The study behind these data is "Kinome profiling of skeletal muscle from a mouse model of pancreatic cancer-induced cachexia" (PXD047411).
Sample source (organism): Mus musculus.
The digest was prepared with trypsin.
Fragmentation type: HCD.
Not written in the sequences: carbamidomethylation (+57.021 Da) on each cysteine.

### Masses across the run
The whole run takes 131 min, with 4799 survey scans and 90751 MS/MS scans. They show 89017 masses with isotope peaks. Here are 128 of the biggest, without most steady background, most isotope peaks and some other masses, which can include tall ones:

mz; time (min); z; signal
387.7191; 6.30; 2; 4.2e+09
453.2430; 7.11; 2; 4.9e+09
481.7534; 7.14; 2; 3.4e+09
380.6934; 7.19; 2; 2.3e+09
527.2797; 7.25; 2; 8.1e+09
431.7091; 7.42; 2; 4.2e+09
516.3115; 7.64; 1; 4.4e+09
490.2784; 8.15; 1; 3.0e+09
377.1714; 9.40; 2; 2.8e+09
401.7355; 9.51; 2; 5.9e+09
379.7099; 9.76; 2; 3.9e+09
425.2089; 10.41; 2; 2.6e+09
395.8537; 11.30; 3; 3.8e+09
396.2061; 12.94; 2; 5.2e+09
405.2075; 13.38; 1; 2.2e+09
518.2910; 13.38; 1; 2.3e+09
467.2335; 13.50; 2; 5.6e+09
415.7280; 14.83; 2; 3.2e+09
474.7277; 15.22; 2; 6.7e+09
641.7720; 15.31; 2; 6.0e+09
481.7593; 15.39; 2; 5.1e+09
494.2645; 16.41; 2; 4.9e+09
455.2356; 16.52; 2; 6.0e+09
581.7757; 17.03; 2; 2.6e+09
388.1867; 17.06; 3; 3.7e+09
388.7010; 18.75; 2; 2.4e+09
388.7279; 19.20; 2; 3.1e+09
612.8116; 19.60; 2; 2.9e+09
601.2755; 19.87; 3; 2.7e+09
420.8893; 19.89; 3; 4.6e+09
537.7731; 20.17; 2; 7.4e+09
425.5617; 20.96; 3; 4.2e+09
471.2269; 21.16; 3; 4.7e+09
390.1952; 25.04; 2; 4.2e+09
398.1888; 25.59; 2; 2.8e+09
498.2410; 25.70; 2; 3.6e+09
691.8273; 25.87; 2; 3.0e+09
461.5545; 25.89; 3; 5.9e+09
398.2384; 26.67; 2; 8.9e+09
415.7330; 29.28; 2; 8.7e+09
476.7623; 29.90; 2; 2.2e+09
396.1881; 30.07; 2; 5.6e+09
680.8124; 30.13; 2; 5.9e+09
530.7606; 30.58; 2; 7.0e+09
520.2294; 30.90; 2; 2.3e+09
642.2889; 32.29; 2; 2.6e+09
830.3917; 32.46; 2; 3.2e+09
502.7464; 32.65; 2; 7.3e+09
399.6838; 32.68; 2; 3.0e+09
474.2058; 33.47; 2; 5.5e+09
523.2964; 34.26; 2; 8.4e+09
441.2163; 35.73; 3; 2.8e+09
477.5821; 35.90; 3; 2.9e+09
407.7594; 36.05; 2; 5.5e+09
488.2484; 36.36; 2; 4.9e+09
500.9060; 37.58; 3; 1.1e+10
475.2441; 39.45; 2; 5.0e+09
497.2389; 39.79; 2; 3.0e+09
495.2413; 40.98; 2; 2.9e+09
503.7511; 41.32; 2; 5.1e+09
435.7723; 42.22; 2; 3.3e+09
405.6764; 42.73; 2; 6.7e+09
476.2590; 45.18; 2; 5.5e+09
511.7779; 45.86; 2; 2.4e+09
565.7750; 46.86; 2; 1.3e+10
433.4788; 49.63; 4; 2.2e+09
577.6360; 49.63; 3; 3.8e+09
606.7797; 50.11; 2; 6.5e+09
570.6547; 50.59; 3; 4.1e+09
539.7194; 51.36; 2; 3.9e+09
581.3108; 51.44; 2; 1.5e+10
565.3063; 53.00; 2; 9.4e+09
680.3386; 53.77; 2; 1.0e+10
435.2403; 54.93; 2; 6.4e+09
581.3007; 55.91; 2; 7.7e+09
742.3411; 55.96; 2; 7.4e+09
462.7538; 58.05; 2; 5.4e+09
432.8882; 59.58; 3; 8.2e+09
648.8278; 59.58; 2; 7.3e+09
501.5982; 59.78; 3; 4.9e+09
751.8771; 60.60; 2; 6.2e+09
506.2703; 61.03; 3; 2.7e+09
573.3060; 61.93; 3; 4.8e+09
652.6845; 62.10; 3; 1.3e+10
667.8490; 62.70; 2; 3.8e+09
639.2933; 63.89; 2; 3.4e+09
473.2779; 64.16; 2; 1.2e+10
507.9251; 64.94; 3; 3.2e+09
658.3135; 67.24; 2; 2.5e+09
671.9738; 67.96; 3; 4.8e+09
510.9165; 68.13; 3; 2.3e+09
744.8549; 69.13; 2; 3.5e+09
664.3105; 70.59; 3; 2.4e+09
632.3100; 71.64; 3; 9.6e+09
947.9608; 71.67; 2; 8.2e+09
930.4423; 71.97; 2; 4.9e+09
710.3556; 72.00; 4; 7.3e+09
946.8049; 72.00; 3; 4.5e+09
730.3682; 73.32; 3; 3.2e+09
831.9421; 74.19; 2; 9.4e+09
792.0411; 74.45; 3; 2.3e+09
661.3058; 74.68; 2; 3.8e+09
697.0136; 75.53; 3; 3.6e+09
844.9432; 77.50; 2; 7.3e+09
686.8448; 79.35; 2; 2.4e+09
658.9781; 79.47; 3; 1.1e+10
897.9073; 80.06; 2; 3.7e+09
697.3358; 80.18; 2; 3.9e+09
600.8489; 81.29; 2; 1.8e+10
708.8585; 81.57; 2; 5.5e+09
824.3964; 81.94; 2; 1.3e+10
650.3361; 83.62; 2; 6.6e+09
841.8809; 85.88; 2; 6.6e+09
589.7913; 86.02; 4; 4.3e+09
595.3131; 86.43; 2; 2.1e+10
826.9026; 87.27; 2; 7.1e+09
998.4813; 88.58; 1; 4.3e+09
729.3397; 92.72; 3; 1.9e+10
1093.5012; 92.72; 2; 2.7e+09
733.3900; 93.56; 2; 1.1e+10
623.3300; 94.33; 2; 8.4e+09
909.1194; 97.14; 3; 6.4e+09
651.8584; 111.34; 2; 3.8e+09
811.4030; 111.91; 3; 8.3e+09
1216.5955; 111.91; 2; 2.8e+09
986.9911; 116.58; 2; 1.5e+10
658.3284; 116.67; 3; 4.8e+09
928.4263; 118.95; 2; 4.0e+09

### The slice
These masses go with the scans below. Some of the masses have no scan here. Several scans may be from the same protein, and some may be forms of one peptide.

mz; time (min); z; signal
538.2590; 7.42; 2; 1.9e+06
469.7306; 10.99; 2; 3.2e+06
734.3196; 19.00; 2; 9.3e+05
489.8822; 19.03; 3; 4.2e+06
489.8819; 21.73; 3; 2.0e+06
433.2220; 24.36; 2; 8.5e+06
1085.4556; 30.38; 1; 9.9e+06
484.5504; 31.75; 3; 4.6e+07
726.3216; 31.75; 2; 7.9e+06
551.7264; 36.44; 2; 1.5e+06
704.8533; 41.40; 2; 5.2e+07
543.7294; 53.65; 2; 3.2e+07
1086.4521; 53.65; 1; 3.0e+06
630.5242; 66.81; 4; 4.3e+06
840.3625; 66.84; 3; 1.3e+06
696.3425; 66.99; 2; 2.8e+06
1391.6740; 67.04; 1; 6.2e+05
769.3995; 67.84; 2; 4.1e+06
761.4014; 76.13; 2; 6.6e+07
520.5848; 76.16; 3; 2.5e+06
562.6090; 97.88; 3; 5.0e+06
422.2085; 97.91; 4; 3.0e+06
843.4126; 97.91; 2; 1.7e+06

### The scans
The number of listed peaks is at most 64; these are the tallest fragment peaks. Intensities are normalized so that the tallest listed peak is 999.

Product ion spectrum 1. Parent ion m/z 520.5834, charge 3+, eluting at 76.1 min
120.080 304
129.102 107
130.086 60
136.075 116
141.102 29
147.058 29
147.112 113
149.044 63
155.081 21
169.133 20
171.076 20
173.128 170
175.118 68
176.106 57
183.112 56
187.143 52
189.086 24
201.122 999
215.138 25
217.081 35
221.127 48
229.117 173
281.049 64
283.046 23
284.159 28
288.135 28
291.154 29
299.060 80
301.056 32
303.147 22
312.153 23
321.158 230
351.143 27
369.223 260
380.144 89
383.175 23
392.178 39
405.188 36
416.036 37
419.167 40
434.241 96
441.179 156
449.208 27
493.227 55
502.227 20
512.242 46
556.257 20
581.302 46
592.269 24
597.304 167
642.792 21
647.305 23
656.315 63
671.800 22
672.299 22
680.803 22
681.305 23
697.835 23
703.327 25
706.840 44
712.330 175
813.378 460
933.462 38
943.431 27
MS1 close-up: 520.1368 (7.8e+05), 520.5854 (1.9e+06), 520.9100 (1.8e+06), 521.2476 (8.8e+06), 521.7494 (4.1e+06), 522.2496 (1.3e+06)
ID: unidentified

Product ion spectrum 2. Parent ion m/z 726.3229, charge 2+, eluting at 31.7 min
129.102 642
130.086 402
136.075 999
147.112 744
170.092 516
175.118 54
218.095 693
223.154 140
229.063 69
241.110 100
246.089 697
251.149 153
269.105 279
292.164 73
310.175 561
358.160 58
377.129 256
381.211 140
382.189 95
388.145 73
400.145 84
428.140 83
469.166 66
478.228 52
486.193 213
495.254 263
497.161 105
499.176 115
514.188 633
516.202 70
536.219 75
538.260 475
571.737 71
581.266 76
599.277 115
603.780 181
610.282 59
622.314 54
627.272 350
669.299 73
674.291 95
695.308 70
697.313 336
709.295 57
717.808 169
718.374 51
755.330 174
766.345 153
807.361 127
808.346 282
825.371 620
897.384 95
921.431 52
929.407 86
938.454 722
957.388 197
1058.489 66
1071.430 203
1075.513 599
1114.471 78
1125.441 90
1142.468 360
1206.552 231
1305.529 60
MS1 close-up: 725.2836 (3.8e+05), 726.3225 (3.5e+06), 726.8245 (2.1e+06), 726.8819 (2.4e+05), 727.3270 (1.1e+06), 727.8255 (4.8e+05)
ID: NMMHIQSDNAYK
Certainty: confident, 99%
Alternative assignments: -
Annotation: Imm-Y at 136.075; y1 at 147.112; y8 at 938.454; b2 at 246.089; a2 at 218.095; y1-H2O at 129.102; b4 at 514.188; y7 at 825.371; y9 at 1075.513; y2 at 310.175; y9++ at 538.260; y1-NH3 at 130.086; b10 at 1142.468; b5 at 627.272; y6 at 697.313; y7-NH3 at 808.346; MH internal at 269.105; y4 at 495.254; b3 at 377.129; y10 at 1206.552; a4 at 486.193; b9 at 1071.430; b8 at 957.388; y10++ at 603.780; b6 at 755.330; precursor-NH3++ at 717.808; HI internal at 251.149; HI-CO internal at 223.154; y3 at 381.211; y7-H2O at 807.361; a5 at 599.277; b4-NH3 at 497.161; MH-CO internal at 241.110; MHI internal at 382.189; b10-NH3 at 1125.441; MMH internal at 400.145; a10 at 1114.471; b9++ at 536.219; y2-H2O at 292.164; SDNA internal at 388.145; y11++ at 669.299; b10++ at 571.737; b2-NH3 at 229.063; y9-NH3 at 1058.489; b11 at 1305.529; y5 at 610.282; y4-NH3 at 478.228; y8-NH3 at 921.431

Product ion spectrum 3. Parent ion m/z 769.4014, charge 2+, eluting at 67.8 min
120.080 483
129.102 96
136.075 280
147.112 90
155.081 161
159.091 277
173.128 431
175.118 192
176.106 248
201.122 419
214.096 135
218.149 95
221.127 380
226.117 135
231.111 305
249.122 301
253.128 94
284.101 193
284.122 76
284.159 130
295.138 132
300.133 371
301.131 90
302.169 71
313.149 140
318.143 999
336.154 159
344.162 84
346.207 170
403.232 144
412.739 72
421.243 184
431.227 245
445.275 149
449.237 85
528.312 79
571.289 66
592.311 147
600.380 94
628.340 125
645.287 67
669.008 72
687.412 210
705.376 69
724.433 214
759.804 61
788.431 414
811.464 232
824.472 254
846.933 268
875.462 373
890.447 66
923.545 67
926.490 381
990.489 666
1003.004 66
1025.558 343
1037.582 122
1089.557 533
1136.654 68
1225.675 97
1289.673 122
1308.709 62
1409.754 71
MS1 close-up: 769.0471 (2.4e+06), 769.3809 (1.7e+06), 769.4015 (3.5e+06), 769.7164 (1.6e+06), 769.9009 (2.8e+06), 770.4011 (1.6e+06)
ID: FTSIVDSPVM[Oxidation]VQAK
Certainty: confident, 99%
Alternative assignments: -
Annotation: b3-H2O at 318.143; y9 at 990.489; y10 at 1089.557; Imm-F at 120.080; y2-NH3 at 201.122; y7 at 788.431; y9-CH4SO at 926.490; a2 at 221.127; y8 at 875.462; y10-CH4SO at 1025.558; b2-H2O at 231.111; b2 at 249.122; b4-H2O at 431.227; y8-CH4SO at 811.464; y7-CH4SO at 724.433; a4 at 421.243; y3 at 346.207; b3 at 336.154; y4 at 445.275; y5 at 592.311; SPV internal at 284.159; y12 at 1289.673; y12-CH4SO at 1225.675; y1-H2O at 129.102; y2 at 218.149; y1 at 147.112; b4 at 449.237; PVM[Oxidation] internal at 344.162; y5-CH4SO at 528.312; TSI internal at 302.169; PVM[Oxidation]VQ internal at 571.289
Apparently also in the isolation window: WNPGASPADTGDVNVHSGIIAAR, charge 3, m/z 769.05; its peaks: y1 at 175.118; b2 at 301.131; y6 at 600.380; y7 at 687.412; y8 at 824.472; y10 at 1037.582; y11 at 1136.654

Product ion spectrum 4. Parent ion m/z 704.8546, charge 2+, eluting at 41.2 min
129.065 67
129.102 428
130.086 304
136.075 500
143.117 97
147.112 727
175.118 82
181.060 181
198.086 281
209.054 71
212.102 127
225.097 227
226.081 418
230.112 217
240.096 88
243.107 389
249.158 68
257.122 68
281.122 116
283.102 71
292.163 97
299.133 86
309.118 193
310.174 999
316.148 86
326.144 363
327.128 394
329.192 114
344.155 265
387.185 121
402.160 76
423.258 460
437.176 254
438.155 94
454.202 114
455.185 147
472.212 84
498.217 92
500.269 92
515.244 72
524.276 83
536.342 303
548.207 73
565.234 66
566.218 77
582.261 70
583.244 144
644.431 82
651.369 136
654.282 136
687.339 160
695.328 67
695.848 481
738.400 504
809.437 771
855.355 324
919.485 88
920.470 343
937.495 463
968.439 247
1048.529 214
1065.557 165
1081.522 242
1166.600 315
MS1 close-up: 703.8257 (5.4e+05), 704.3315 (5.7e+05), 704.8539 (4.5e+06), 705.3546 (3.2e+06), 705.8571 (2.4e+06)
ID: QNTQQASDILYK
Certainty: confident, 99%
Alternative assignments: -
Annotation: y2 at 310.174; y7 at 809.437; y1 at 147.112; y6 at 738.400; Imm-Y at 136.075; precursor-H2O++ at 695.848; y8 at 937.495; y3 at 423.258; y1-H2O at 129.102; b2-NH3 at 226.081; b3-NH3 at 327.128; b2 at 243.107; b3-H2O at 326.144; y8-NH3 at 920.470; b8-H2O at 855.355; y10 at 1166.600; y1-NH3 at 130.086; y4 at 536.342; b3 at 344.155; b9-H2O at 968.439; b10-H2O at 1081.522; b2-H2O at 225.097; TQ internal at 230.112; y9-NH3 at 1048.529; y9 at 1065.557; b4-NH3 at 455.185; b5-NH3 at 583.244; b6-NH3 at 654.282; y5 at 651.369; TQ-H2O internal at 212.102; ASDI internal at 387.185; b4-H2O at 454.202; y2-H2O at 292.163; y8-H2O at 919.485; SDI internal at 316.148; b4 at 472.212; y9-H2O++ at 524.276; QASD internal at 402.160; b5-H2O at 582.261; QQ internal at 257.122

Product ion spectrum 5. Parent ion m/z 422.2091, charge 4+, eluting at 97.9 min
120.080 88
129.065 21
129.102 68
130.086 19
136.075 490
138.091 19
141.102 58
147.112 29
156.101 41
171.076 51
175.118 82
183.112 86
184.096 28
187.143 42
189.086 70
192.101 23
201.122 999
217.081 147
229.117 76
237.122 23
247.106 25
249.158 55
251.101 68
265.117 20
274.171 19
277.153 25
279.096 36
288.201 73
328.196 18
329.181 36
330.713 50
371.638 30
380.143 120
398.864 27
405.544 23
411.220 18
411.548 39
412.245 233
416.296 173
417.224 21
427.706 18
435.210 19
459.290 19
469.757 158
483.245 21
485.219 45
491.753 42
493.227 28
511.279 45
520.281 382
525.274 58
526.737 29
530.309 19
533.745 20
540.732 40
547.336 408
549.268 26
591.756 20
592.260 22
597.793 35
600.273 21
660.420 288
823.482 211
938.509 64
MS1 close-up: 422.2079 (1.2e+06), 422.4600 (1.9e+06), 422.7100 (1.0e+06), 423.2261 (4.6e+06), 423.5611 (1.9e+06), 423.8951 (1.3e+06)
ID: unknown

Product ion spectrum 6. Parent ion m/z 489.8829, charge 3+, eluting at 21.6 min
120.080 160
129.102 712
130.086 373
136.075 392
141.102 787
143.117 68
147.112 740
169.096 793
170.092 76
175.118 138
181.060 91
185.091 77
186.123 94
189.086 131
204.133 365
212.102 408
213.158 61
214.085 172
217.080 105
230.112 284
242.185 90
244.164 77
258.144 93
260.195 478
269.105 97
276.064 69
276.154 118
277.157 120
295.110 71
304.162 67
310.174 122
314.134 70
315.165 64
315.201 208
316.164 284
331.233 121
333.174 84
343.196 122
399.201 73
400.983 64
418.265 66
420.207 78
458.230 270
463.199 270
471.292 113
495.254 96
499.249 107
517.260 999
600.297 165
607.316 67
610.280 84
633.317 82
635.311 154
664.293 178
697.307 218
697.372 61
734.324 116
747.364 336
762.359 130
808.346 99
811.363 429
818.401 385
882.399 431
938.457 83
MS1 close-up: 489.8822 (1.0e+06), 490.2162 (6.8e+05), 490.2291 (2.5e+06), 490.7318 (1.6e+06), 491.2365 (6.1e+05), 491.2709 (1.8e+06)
Compared with scan 2, this peptide measures about 16.00 Da heavier. The peaks in common include that scan's y1, y2, y4, y5, y6 and y8.
ID: NMM[Oxidation]HIQSDNAYK
Certainty: leaning, 75%
Alternative assignments: NM[Oxidation]MHIQSDNAYK (doubtful, 25%)
Annotation, taking the likeliest candidate: y1 at 147.112; y1-H2O at 129.102; Imm-Y at 136.075; y1-NH3 at 130.086; y6 at 697.307; y2 at 310.174; y7-NH3 at 808.346; y4 at 495.254; y5 at 610.280; y8 at 938.457

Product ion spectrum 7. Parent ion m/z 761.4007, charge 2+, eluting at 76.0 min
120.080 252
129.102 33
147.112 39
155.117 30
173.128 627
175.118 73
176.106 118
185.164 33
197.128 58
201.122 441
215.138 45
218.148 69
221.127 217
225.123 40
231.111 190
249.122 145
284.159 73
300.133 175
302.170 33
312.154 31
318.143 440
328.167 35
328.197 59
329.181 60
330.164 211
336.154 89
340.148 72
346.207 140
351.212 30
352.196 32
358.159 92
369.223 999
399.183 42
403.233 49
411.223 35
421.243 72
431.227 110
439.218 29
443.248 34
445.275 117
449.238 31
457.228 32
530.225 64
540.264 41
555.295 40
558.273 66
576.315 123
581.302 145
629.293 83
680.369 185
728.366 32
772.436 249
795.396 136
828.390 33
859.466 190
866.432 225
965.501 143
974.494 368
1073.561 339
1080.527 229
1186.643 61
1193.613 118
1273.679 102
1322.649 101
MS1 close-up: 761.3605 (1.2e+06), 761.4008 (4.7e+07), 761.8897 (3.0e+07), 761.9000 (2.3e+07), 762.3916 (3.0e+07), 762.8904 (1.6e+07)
Compared with scan 3, the neutral mass is about 16.00 Da lighter. Shared peaks include that scan's b2, b3, b4, y1, y2, y3 and y4. Moved by the same mass: that scan's y5 to 576.315, y7 to 772.436, y8 to 859.466, y9 to 974.494, y10 to 1073.561.
ID: FTSIVDSPVMVQAK
Certainty: confident, 99%
Alternative assignments: -
Annotation: y2-NH3 at 201.122; b3-H2O at 318.143; y9 at 974.494; y10 at 1073.561; Imm-F at 120.080; y7 at 772.436; a2 at 221.127; y8 at 859.466; b2-H2O at 231.111; b2 at 249.122; y3 at 346.207; y5 at 576.315; y4 at 445.275; b4-H2O at 431.227; y12 at 1273.679; b3 at 336.154; SPV internal at 284.159; a4 at 421.243; y2 at 218.148; y11 at 1186.643; y3-NH3 at 329.181; y3-H2O at 328.197; PV internal at 197.128; VDSP internal at 399.183; PVMVQ internal at 555.295; y1 at 147.112; PVM internal at 328.167; y1-H2O at 129.102; TSI internal at 302.170; b4 at 449.238
Apparently also in the isolation window: TVELDVADVPDPPR, charge 2, m/z 761.89; its peaks: y1 at 175.118; b3 at 330.164; y3 at 369.223; b4 at 443.248; b5 at 558.273; y5 at 581.302; y6 at 680.369; y7 at 795.396; y8 at 866.432; y9 at 965.501; y10 at 1080.527; y11 at 1193.613; y12 at 1322.649

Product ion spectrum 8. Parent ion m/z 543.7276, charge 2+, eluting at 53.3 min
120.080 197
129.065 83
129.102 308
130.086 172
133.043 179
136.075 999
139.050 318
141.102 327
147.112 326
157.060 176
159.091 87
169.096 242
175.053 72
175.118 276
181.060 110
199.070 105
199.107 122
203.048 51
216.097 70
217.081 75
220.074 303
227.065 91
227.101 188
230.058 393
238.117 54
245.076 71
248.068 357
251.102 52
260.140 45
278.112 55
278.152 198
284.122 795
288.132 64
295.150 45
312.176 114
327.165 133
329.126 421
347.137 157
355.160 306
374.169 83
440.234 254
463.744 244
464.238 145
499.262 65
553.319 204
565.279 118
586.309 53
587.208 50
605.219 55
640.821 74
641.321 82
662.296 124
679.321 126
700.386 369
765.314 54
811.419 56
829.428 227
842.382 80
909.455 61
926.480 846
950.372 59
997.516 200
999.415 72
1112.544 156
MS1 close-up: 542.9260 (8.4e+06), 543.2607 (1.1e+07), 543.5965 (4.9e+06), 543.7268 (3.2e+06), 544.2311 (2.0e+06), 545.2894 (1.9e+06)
ID: EDYNTWMK
Certainty: confident, 99%
Alternative assignments: -
Annotation: Imm-Y at 136.075; y1 at 147.112; y1-H2O at 129.102; y2 at 278.152; y1-NH3 at 130.086; y5 at 679.321; y5-NH3 at 662.296; y4 at 565.279; b2-H2O at 227.065; Imm-W at 159.091; y6 at 842.382; a2 at 217.081; b2 at 245.076; b5-H2O at 605.219; y2-H2O at 260.140
Apparently also in the isolation window: CSVPADAPEFIQHR, charge 3, m/z 542.93; its peaks: y1 at 175.118; b2 at 248.068; y2 at 312.176; b3 at 347.137; y3 at 440.234; y4 at 553.319; y5 at 700.386; y6 at 829.428; y7 at 926.480; y8 at 997.516; y9 at 1112.544

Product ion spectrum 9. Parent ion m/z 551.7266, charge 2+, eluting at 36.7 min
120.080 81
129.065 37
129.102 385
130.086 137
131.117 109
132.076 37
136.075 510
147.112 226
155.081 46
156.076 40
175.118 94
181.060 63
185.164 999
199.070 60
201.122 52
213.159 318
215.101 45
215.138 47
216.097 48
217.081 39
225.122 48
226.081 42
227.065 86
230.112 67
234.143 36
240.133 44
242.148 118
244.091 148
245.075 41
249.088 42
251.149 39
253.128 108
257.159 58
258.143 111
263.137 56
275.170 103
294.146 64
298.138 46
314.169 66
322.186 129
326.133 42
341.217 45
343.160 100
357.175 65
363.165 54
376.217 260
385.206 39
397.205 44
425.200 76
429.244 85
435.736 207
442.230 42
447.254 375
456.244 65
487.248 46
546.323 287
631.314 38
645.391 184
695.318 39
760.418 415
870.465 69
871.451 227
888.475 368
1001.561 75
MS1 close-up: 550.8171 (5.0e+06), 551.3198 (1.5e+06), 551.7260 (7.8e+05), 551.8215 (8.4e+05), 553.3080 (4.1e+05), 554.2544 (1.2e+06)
Relative to scan 8, this peptide measures about 16.00 Da heavier. Shared peaks include that scan's b2 and y1. Moved by the same mass: that scan's y2 to 294.146, y5 to 695.318.
ID: EDYNTWM[Oxidation]K
Certainty: fairly confident, 90%
Alternative assignments: -
Annotation: Imm-Y at 136.075; y1-H2O at 129.102; y1 at 147.112; y1-NH3 at 130.086; b2-H2O at 227.065; y2 at 294.146; b2 at 245.075; a2 at 217.081; y5 at 695.318
Apparently also in the isolation window: VLQDVVATQK, charge 2, m/z 550.82; its peaks: b2 at 213.159; y2 at 275.170; b3 at 341.217; y3 at 376.217; y4 at 447.254; b4 at 456.244; y5 at 546.323; y6 at 645.391; y7 at 760.418; y8 at 888.475; y9 at 1001.561

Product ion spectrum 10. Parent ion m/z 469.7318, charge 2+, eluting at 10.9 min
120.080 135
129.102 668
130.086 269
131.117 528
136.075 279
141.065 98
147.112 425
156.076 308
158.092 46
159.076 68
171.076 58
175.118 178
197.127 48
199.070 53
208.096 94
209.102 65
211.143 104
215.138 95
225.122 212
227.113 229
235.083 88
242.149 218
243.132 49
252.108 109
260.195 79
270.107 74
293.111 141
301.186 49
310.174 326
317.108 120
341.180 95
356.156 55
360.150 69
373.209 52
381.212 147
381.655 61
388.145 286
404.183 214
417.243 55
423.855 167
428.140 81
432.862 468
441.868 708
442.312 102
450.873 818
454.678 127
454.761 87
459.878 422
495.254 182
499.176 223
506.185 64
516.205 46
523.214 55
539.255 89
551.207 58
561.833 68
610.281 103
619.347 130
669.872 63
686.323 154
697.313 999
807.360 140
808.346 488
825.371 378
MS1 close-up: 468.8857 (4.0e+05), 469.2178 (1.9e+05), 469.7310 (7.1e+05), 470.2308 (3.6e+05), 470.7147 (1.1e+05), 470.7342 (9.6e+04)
Against scan 2, the neutral mass is about 513.18 Da lighter. The peaks in common include that scan's y1, y2, y3, y4, y5, y6 and y7. Shifted by that mass: that scan's b6 to 242.149 (b2 here).
ID: IQSDNAYK
Certainty: confident, 99%
Alternative assignments: -
Annotation: y6 at 697.313; y1-H2O at 129.102; y7-NH3 at 808.346; y1 at 147.112; y7 at 825.371; y2 at 310.174; SDNA internal at 388.145; Imm-Y at 136.075; y1-NH3 at 130.086; b2 at 242.149; y7-H2O++ at 404.183; b2-NH3 at 225.122; y4 at 495.254; y3 at 381.212; y7-H2O at 807.360; SDN internal at 317.108; y5 at 610.281; a3 at 301.186

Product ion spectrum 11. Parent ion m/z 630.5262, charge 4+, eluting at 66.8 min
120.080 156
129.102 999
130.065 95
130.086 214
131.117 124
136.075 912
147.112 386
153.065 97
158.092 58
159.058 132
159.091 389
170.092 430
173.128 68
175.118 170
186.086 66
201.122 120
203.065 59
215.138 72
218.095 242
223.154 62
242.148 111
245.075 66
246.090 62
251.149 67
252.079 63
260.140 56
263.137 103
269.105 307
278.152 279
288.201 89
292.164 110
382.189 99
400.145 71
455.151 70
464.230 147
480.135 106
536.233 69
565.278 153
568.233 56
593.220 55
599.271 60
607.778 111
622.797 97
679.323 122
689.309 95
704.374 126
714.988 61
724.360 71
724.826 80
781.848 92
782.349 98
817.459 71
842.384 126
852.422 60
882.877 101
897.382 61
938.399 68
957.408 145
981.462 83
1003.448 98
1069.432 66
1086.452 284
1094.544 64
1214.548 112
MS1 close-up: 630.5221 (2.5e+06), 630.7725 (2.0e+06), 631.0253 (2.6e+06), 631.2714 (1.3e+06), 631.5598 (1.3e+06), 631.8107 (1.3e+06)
Relative to scan 8, this peptide measures about 1432.64 Da heavier. Shared peaks include that scan's y1, y2, y4, y5 and y6.
ID: NMMHIQSDNAYKEDYNTWMK
Certainty: confident, 99%
Alternative assignments: -
Annotation: y1-H2O at 129.102; Imm-Y at 136.075; Imm-W at 159.091; y1 at 147.112; MH internal at 269.105; y8 at 1086.452; y2 at 278.152; a2 at 218.095; y1-NH3 at 130.086; y4 at 565.278; y3 at 464.230; y6 at 842.384; y5 at 679.323; y9 at 1214.548; y9++ at 607.778; IQ internal at 242.148; YK internal at 292.164; y14++ at 882.877; MHI internal at 382.189; y16++ at 1003.448; y10++ at 689.309; y11++ at 724.826; MMH internal at 400.145; YKED internal at 536.233; y15-NH3++ at 938.399; HI internal at 251.149; ED internal at 245.075; NA internal at 186.086; y8-NH3 at 1069.432; b2 at 246.090; HI-CO internal at 223.154; y17+++ at 714.988; SD internal at 203.065; NA-CO internal at 158.092; y2-H2O at 260.140

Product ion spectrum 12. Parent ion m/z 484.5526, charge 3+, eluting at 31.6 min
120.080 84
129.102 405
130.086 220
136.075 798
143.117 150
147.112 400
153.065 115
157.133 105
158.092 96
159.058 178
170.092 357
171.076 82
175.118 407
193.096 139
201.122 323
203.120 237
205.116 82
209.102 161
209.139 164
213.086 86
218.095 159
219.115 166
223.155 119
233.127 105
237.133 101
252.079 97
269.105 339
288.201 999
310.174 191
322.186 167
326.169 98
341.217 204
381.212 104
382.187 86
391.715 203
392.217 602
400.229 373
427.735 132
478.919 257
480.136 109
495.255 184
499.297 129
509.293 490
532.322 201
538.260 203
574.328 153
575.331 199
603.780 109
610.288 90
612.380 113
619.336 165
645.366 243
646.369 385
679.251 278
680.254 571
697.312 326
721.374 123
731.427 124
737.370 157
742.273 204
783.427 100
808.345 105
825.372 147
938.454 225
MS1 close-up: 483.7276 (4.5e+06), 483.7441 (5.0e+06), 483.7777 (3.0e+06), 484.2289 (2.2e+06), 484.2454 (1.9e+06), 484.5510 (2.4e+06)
Same neutral mass as scan 2, at another charge and at about the same time. Shared peaks include scan 2's y2, y3, y4, y6, y7, y8, y9++ and y10++.
ID: NMMHIQSDNAYK
Certainty: confident, 99%
Alternative assignments: -
Annotation: Imm-Y at 136.075; y1-H2O at 129.102; y1 at 147.112; y6 at 697.312; y8 at 938.454; y1-NH3 at 130.086; y9++ at 538.260; y2 at 310.174; y4 at 495.255; a2 at 218.095; y7 at 825.372; y10++ at 603.780; y7-NH3 at 808.345; y3 at 381.212; MHI internal at 382.187

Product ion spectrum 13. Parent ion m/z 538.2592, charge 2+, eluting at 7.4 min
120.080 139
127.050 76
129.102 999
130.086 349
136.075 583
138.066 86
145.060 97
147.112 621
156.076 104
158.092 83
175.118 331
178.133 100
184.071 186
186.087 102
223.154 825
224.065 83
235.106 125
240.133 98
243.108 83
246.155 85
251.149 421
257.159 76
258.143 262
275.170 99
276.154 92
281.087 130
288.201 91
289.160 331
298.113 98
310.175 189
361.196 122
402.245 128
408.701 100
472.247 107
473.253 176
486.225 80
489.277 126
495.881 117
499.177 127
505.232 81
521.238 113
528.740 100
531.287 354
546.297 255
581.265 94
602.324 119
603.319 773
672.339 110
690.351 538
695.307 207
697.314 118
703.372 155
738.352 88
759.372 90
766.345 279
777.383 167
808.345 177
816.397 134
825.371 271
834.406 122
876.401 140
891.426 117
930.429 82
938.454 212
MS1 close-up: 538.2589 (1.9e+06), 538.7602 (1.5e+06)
Against scan 10, the neutral mass is about 137.05 Da heavier. Recurring here: that scan's y1, y2, y6 and y7.
ID: HIQSDNAYK
Certainty: confident, 99%
Alternative assignments: -
Annotation: y1-H2O at 129.102; a2 at 223.154; y1 at 147.112; Imm-Y at 136.075; b2 at 251.149; y1-NH3 at 130.086; b7 at 766.345; y7 at 825.371; y8 at 938.454; b6 at 695.307; y2 at 310.175; y7-NH3 at 808.345; b3-H2O at 361.196; y6 at 697.314; b5 at 581.265; a7 at 738.352

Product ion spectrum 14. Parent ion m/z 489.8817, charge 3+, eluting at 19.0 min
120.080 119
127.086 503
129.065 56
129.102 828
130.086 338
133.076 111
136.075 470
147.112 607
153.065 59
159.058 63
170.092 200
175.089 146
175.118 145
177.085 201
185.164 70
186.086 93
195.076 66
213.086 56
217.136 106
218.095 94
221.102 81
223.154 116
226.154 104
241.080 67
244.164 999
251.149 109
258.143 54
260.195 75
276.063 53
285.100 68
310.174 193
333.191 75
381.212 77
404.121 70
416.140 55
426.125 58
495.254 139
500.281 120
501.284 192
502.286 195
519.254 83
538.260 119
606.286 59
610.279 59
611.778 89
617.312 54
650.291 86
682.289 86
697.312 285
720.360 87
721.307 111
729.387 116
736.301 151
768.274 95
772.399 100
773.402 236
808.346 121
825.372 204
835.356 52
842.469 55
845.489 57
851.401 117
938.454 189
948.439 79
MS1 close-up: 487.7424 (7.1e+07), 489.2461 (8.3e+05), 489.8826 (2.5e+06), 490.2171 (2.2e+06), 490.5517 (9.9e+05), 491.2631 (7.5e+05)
Against scan 12, this peptide measures about 15.99 Da heavier. Shared peaks include that scan's y1, y2, y3, y4, y6, y7, y8 and y9++. Shifted by that mass, divided by the ion's charge: scan 12's y10++ to 611.778.
ID: NMM[Oxidation]HIQSDNAYK
Certainty: fairly confident, 95%
Alternative assignments: NM[Oxidation]MHIQSDNAYK (doubtful, 5%)
Annotation, taking the likeliest candidate: y1-H2O at 129.102; y1 at 147.112; Imm-Y at 136.075; y1-NH3 at 130.086; y6 at 697.312; y7 at 825.372; y2 at 310.174; y8 at 938.454; y4 at 495.254; y7-NH3 at 808.346; y9++ at 538.260; a2 at 218.095; y10++ at 611.778; y3 at 381.212; y5 at 610.279; MM[Oxidation]H internal at 416.140

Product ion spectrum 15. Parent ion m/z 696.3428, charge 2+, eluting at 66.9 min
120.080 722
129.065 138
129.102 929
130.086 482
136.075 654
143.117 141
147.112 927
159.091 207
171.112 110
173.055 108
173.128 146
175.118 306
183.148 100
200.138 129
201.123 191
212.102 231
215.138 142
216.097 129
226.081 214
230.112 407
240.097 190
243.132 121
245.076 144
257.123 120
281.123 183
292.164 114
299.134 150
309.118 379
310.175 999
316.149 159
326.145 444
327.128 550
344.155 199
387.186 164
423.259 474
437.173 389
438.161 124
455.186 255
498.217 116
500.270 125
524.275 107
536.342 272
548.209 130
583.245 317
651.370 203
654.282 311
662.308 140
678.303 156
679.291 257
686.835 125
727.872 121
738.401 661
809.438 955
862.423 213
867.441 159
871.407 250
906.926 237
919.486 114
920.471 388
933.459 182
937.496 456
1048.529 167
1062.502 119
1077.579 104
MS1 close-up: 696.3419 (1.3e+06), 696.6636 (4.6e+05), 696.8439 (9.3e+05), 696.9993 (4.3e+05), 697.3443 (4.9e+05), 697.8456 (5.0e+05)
Compared with scan 4, the neutral mass is about 17.02 Da lighter. The peaks in common include scan 4's y1, y2, y3, y4, y5, y6, y7 and y8. Shifted by that mass: scan 4's b2 to 226.081, b3 to 327.128, b4 to 455.186.
ID: [Gln->pyro-Glu]-QNTQQASDILYK
Certainty: confident, 99%
Alternative assignments: -
Annotation: y2 at 310.175; y7 at 809.438; y1-H2O at 129.102; y1 at 147.112; y6 at 738.401; Imm-Y at 136.075; b3 at 327.128; y1-NH3 at 130.086; y3 at 423.259; y8 at 937.496; NTQ-H2O internal at 326.145; TQ internal at 230.112; b4-H2O at 437.173; y8-NH3 at 920.471; b3-H2O at 309.118; b5 at 583.245; b6 at 654.282; y4 at 536.342; b4 at 455.186; TQ-H2O internal at 212.102; b2 at 226.081; y5 at 651.370; NTQ internal at 344.155; y9-NH3 at 1048.529; ASDI internal at 387.186; SDI internal at 316.149; a3 at 299.134; NT internal at 216.097; b4-NH3 at 438.161; QQ internal at 257.123; y8-H2O at 919.486; y2-H2O at 292.164; y9-H2O++ at 524.275

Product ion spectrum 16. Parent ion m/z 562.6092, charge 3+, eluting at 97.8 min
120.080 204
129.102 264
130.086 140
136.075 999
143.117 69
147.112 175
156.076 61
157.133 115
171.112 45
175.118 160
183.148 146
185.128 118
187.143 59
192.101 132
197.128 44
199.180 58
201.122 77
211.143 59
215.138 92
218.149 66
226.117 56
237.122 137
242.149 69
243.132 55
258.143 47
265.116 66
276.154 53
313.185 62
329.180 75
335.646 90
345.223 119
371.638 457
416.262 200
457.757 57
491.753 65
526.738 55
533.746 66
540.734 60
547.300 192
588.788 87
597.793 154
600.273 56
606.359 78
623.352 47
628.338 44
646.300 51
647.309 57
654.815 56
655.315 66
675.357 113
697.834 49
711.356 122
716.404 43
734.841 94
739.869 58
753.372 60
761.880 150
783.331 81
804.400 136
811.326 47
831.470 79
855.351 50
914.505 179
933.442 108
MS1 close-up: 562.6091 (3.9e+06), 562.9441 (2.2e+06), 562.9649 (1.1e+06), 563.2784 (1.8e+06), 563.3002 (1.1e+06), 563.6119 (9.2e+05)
ID: YTLNPDLPQFLQAK, carrying a calcium ion in place of two protons (+37.947 Da) at an undetermined site
Certainty: fairly confident, 90%
Alternative assignments: -
Annotation: Imm-Y at 136.075; y1-H2O at 129.102; Imm-F at 120.080; y1 at 147.112; y10++ at 597.793; y13++ at 761.880; y1-NH3 at 130.086; a2 at 237.122; y12++ at 711.356; y10-H2O++ at 588.788; y7 at 831.470; y5 at 606.359; y2-NH3 at 201.122; y3-NH3 at 329.180; b2 at 265.116; y11++ isotope at 655.315; y2 at 218.149; LQA internal at 313.185; y13-NH3++ at 753.372; y11++ at 654.815; y11-NH3++ at 646.300; b7 at 855.351

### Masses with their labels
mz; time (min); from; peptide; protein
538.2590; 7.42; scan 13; HIQSDNAYK; Neb
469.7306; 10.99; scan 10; IQSDNAYK; Neb
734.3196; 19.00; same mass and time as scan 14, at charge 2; NMM[Oxidation]HIQSDNAYK (site uncertain); Neb
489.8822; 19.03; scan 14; NMM[Oxidation]HIQSDNAYK (site uncertain); Neb
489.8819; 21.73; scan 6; NMM[Oxidation]HIQSDNAYK (site uncertain); Neb
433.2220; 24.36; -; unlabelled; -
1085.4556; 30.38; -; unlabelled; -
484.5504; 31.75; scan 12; NMMHIQSDNAYK; Neb
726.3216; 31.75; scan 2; NMMHIQSDNAYK; Neb
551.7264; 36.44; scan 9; EDYNTWM[Oxidation]K; Neb
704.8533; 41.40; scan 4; QNTQQASDILYK; Neb
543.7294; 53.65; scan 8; EDYNTWMK; Neb
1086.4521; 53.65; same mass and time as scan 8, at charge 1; EDYNTWMK; Neb
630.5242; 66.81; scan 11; NMMHIQSDNAYKEDYNTWMK; Neb
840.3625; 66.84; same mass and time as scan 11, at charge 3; NMMHIQSDNAYKEDYNTWMK; Neb
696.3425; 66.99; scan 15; [Gln->pyro-Glu]-QNTQQASDILYK; Neb
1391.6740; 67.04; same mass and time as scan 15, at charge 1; [Gln->pyro-Glu]-QNTQQASDILYK; Neb
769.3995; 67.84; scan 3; FTSIVDSPVM[Oxidation]VQAK; Neb
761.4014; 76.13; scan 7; FTSIVDSPVMVQAK; Neb
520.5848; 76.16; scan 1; unlabelled; -
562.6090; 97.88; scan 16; YTLNPDLPQFLQAK with a calcium ion in place of two protons (+37.947 Da); the site is not settled; Neb
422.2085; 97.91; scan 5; unlabelled; -
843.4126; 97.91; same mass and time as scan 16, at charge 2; YTLNPDLPQFLQAK plus a calcium ion in place of two protons (+37.947 Da), site not determined; Neb

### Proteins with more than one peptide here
- Scans 2, 3, 4, 6, 7, 8, 9, 10, 11, 12, 13, 14, 15 and 16: 8 peptides of Nebulin (Neb, A0A571BF58). These scans cover residues 1177-1196, 1232-1257 and 1267-1280 of its 7523 residues.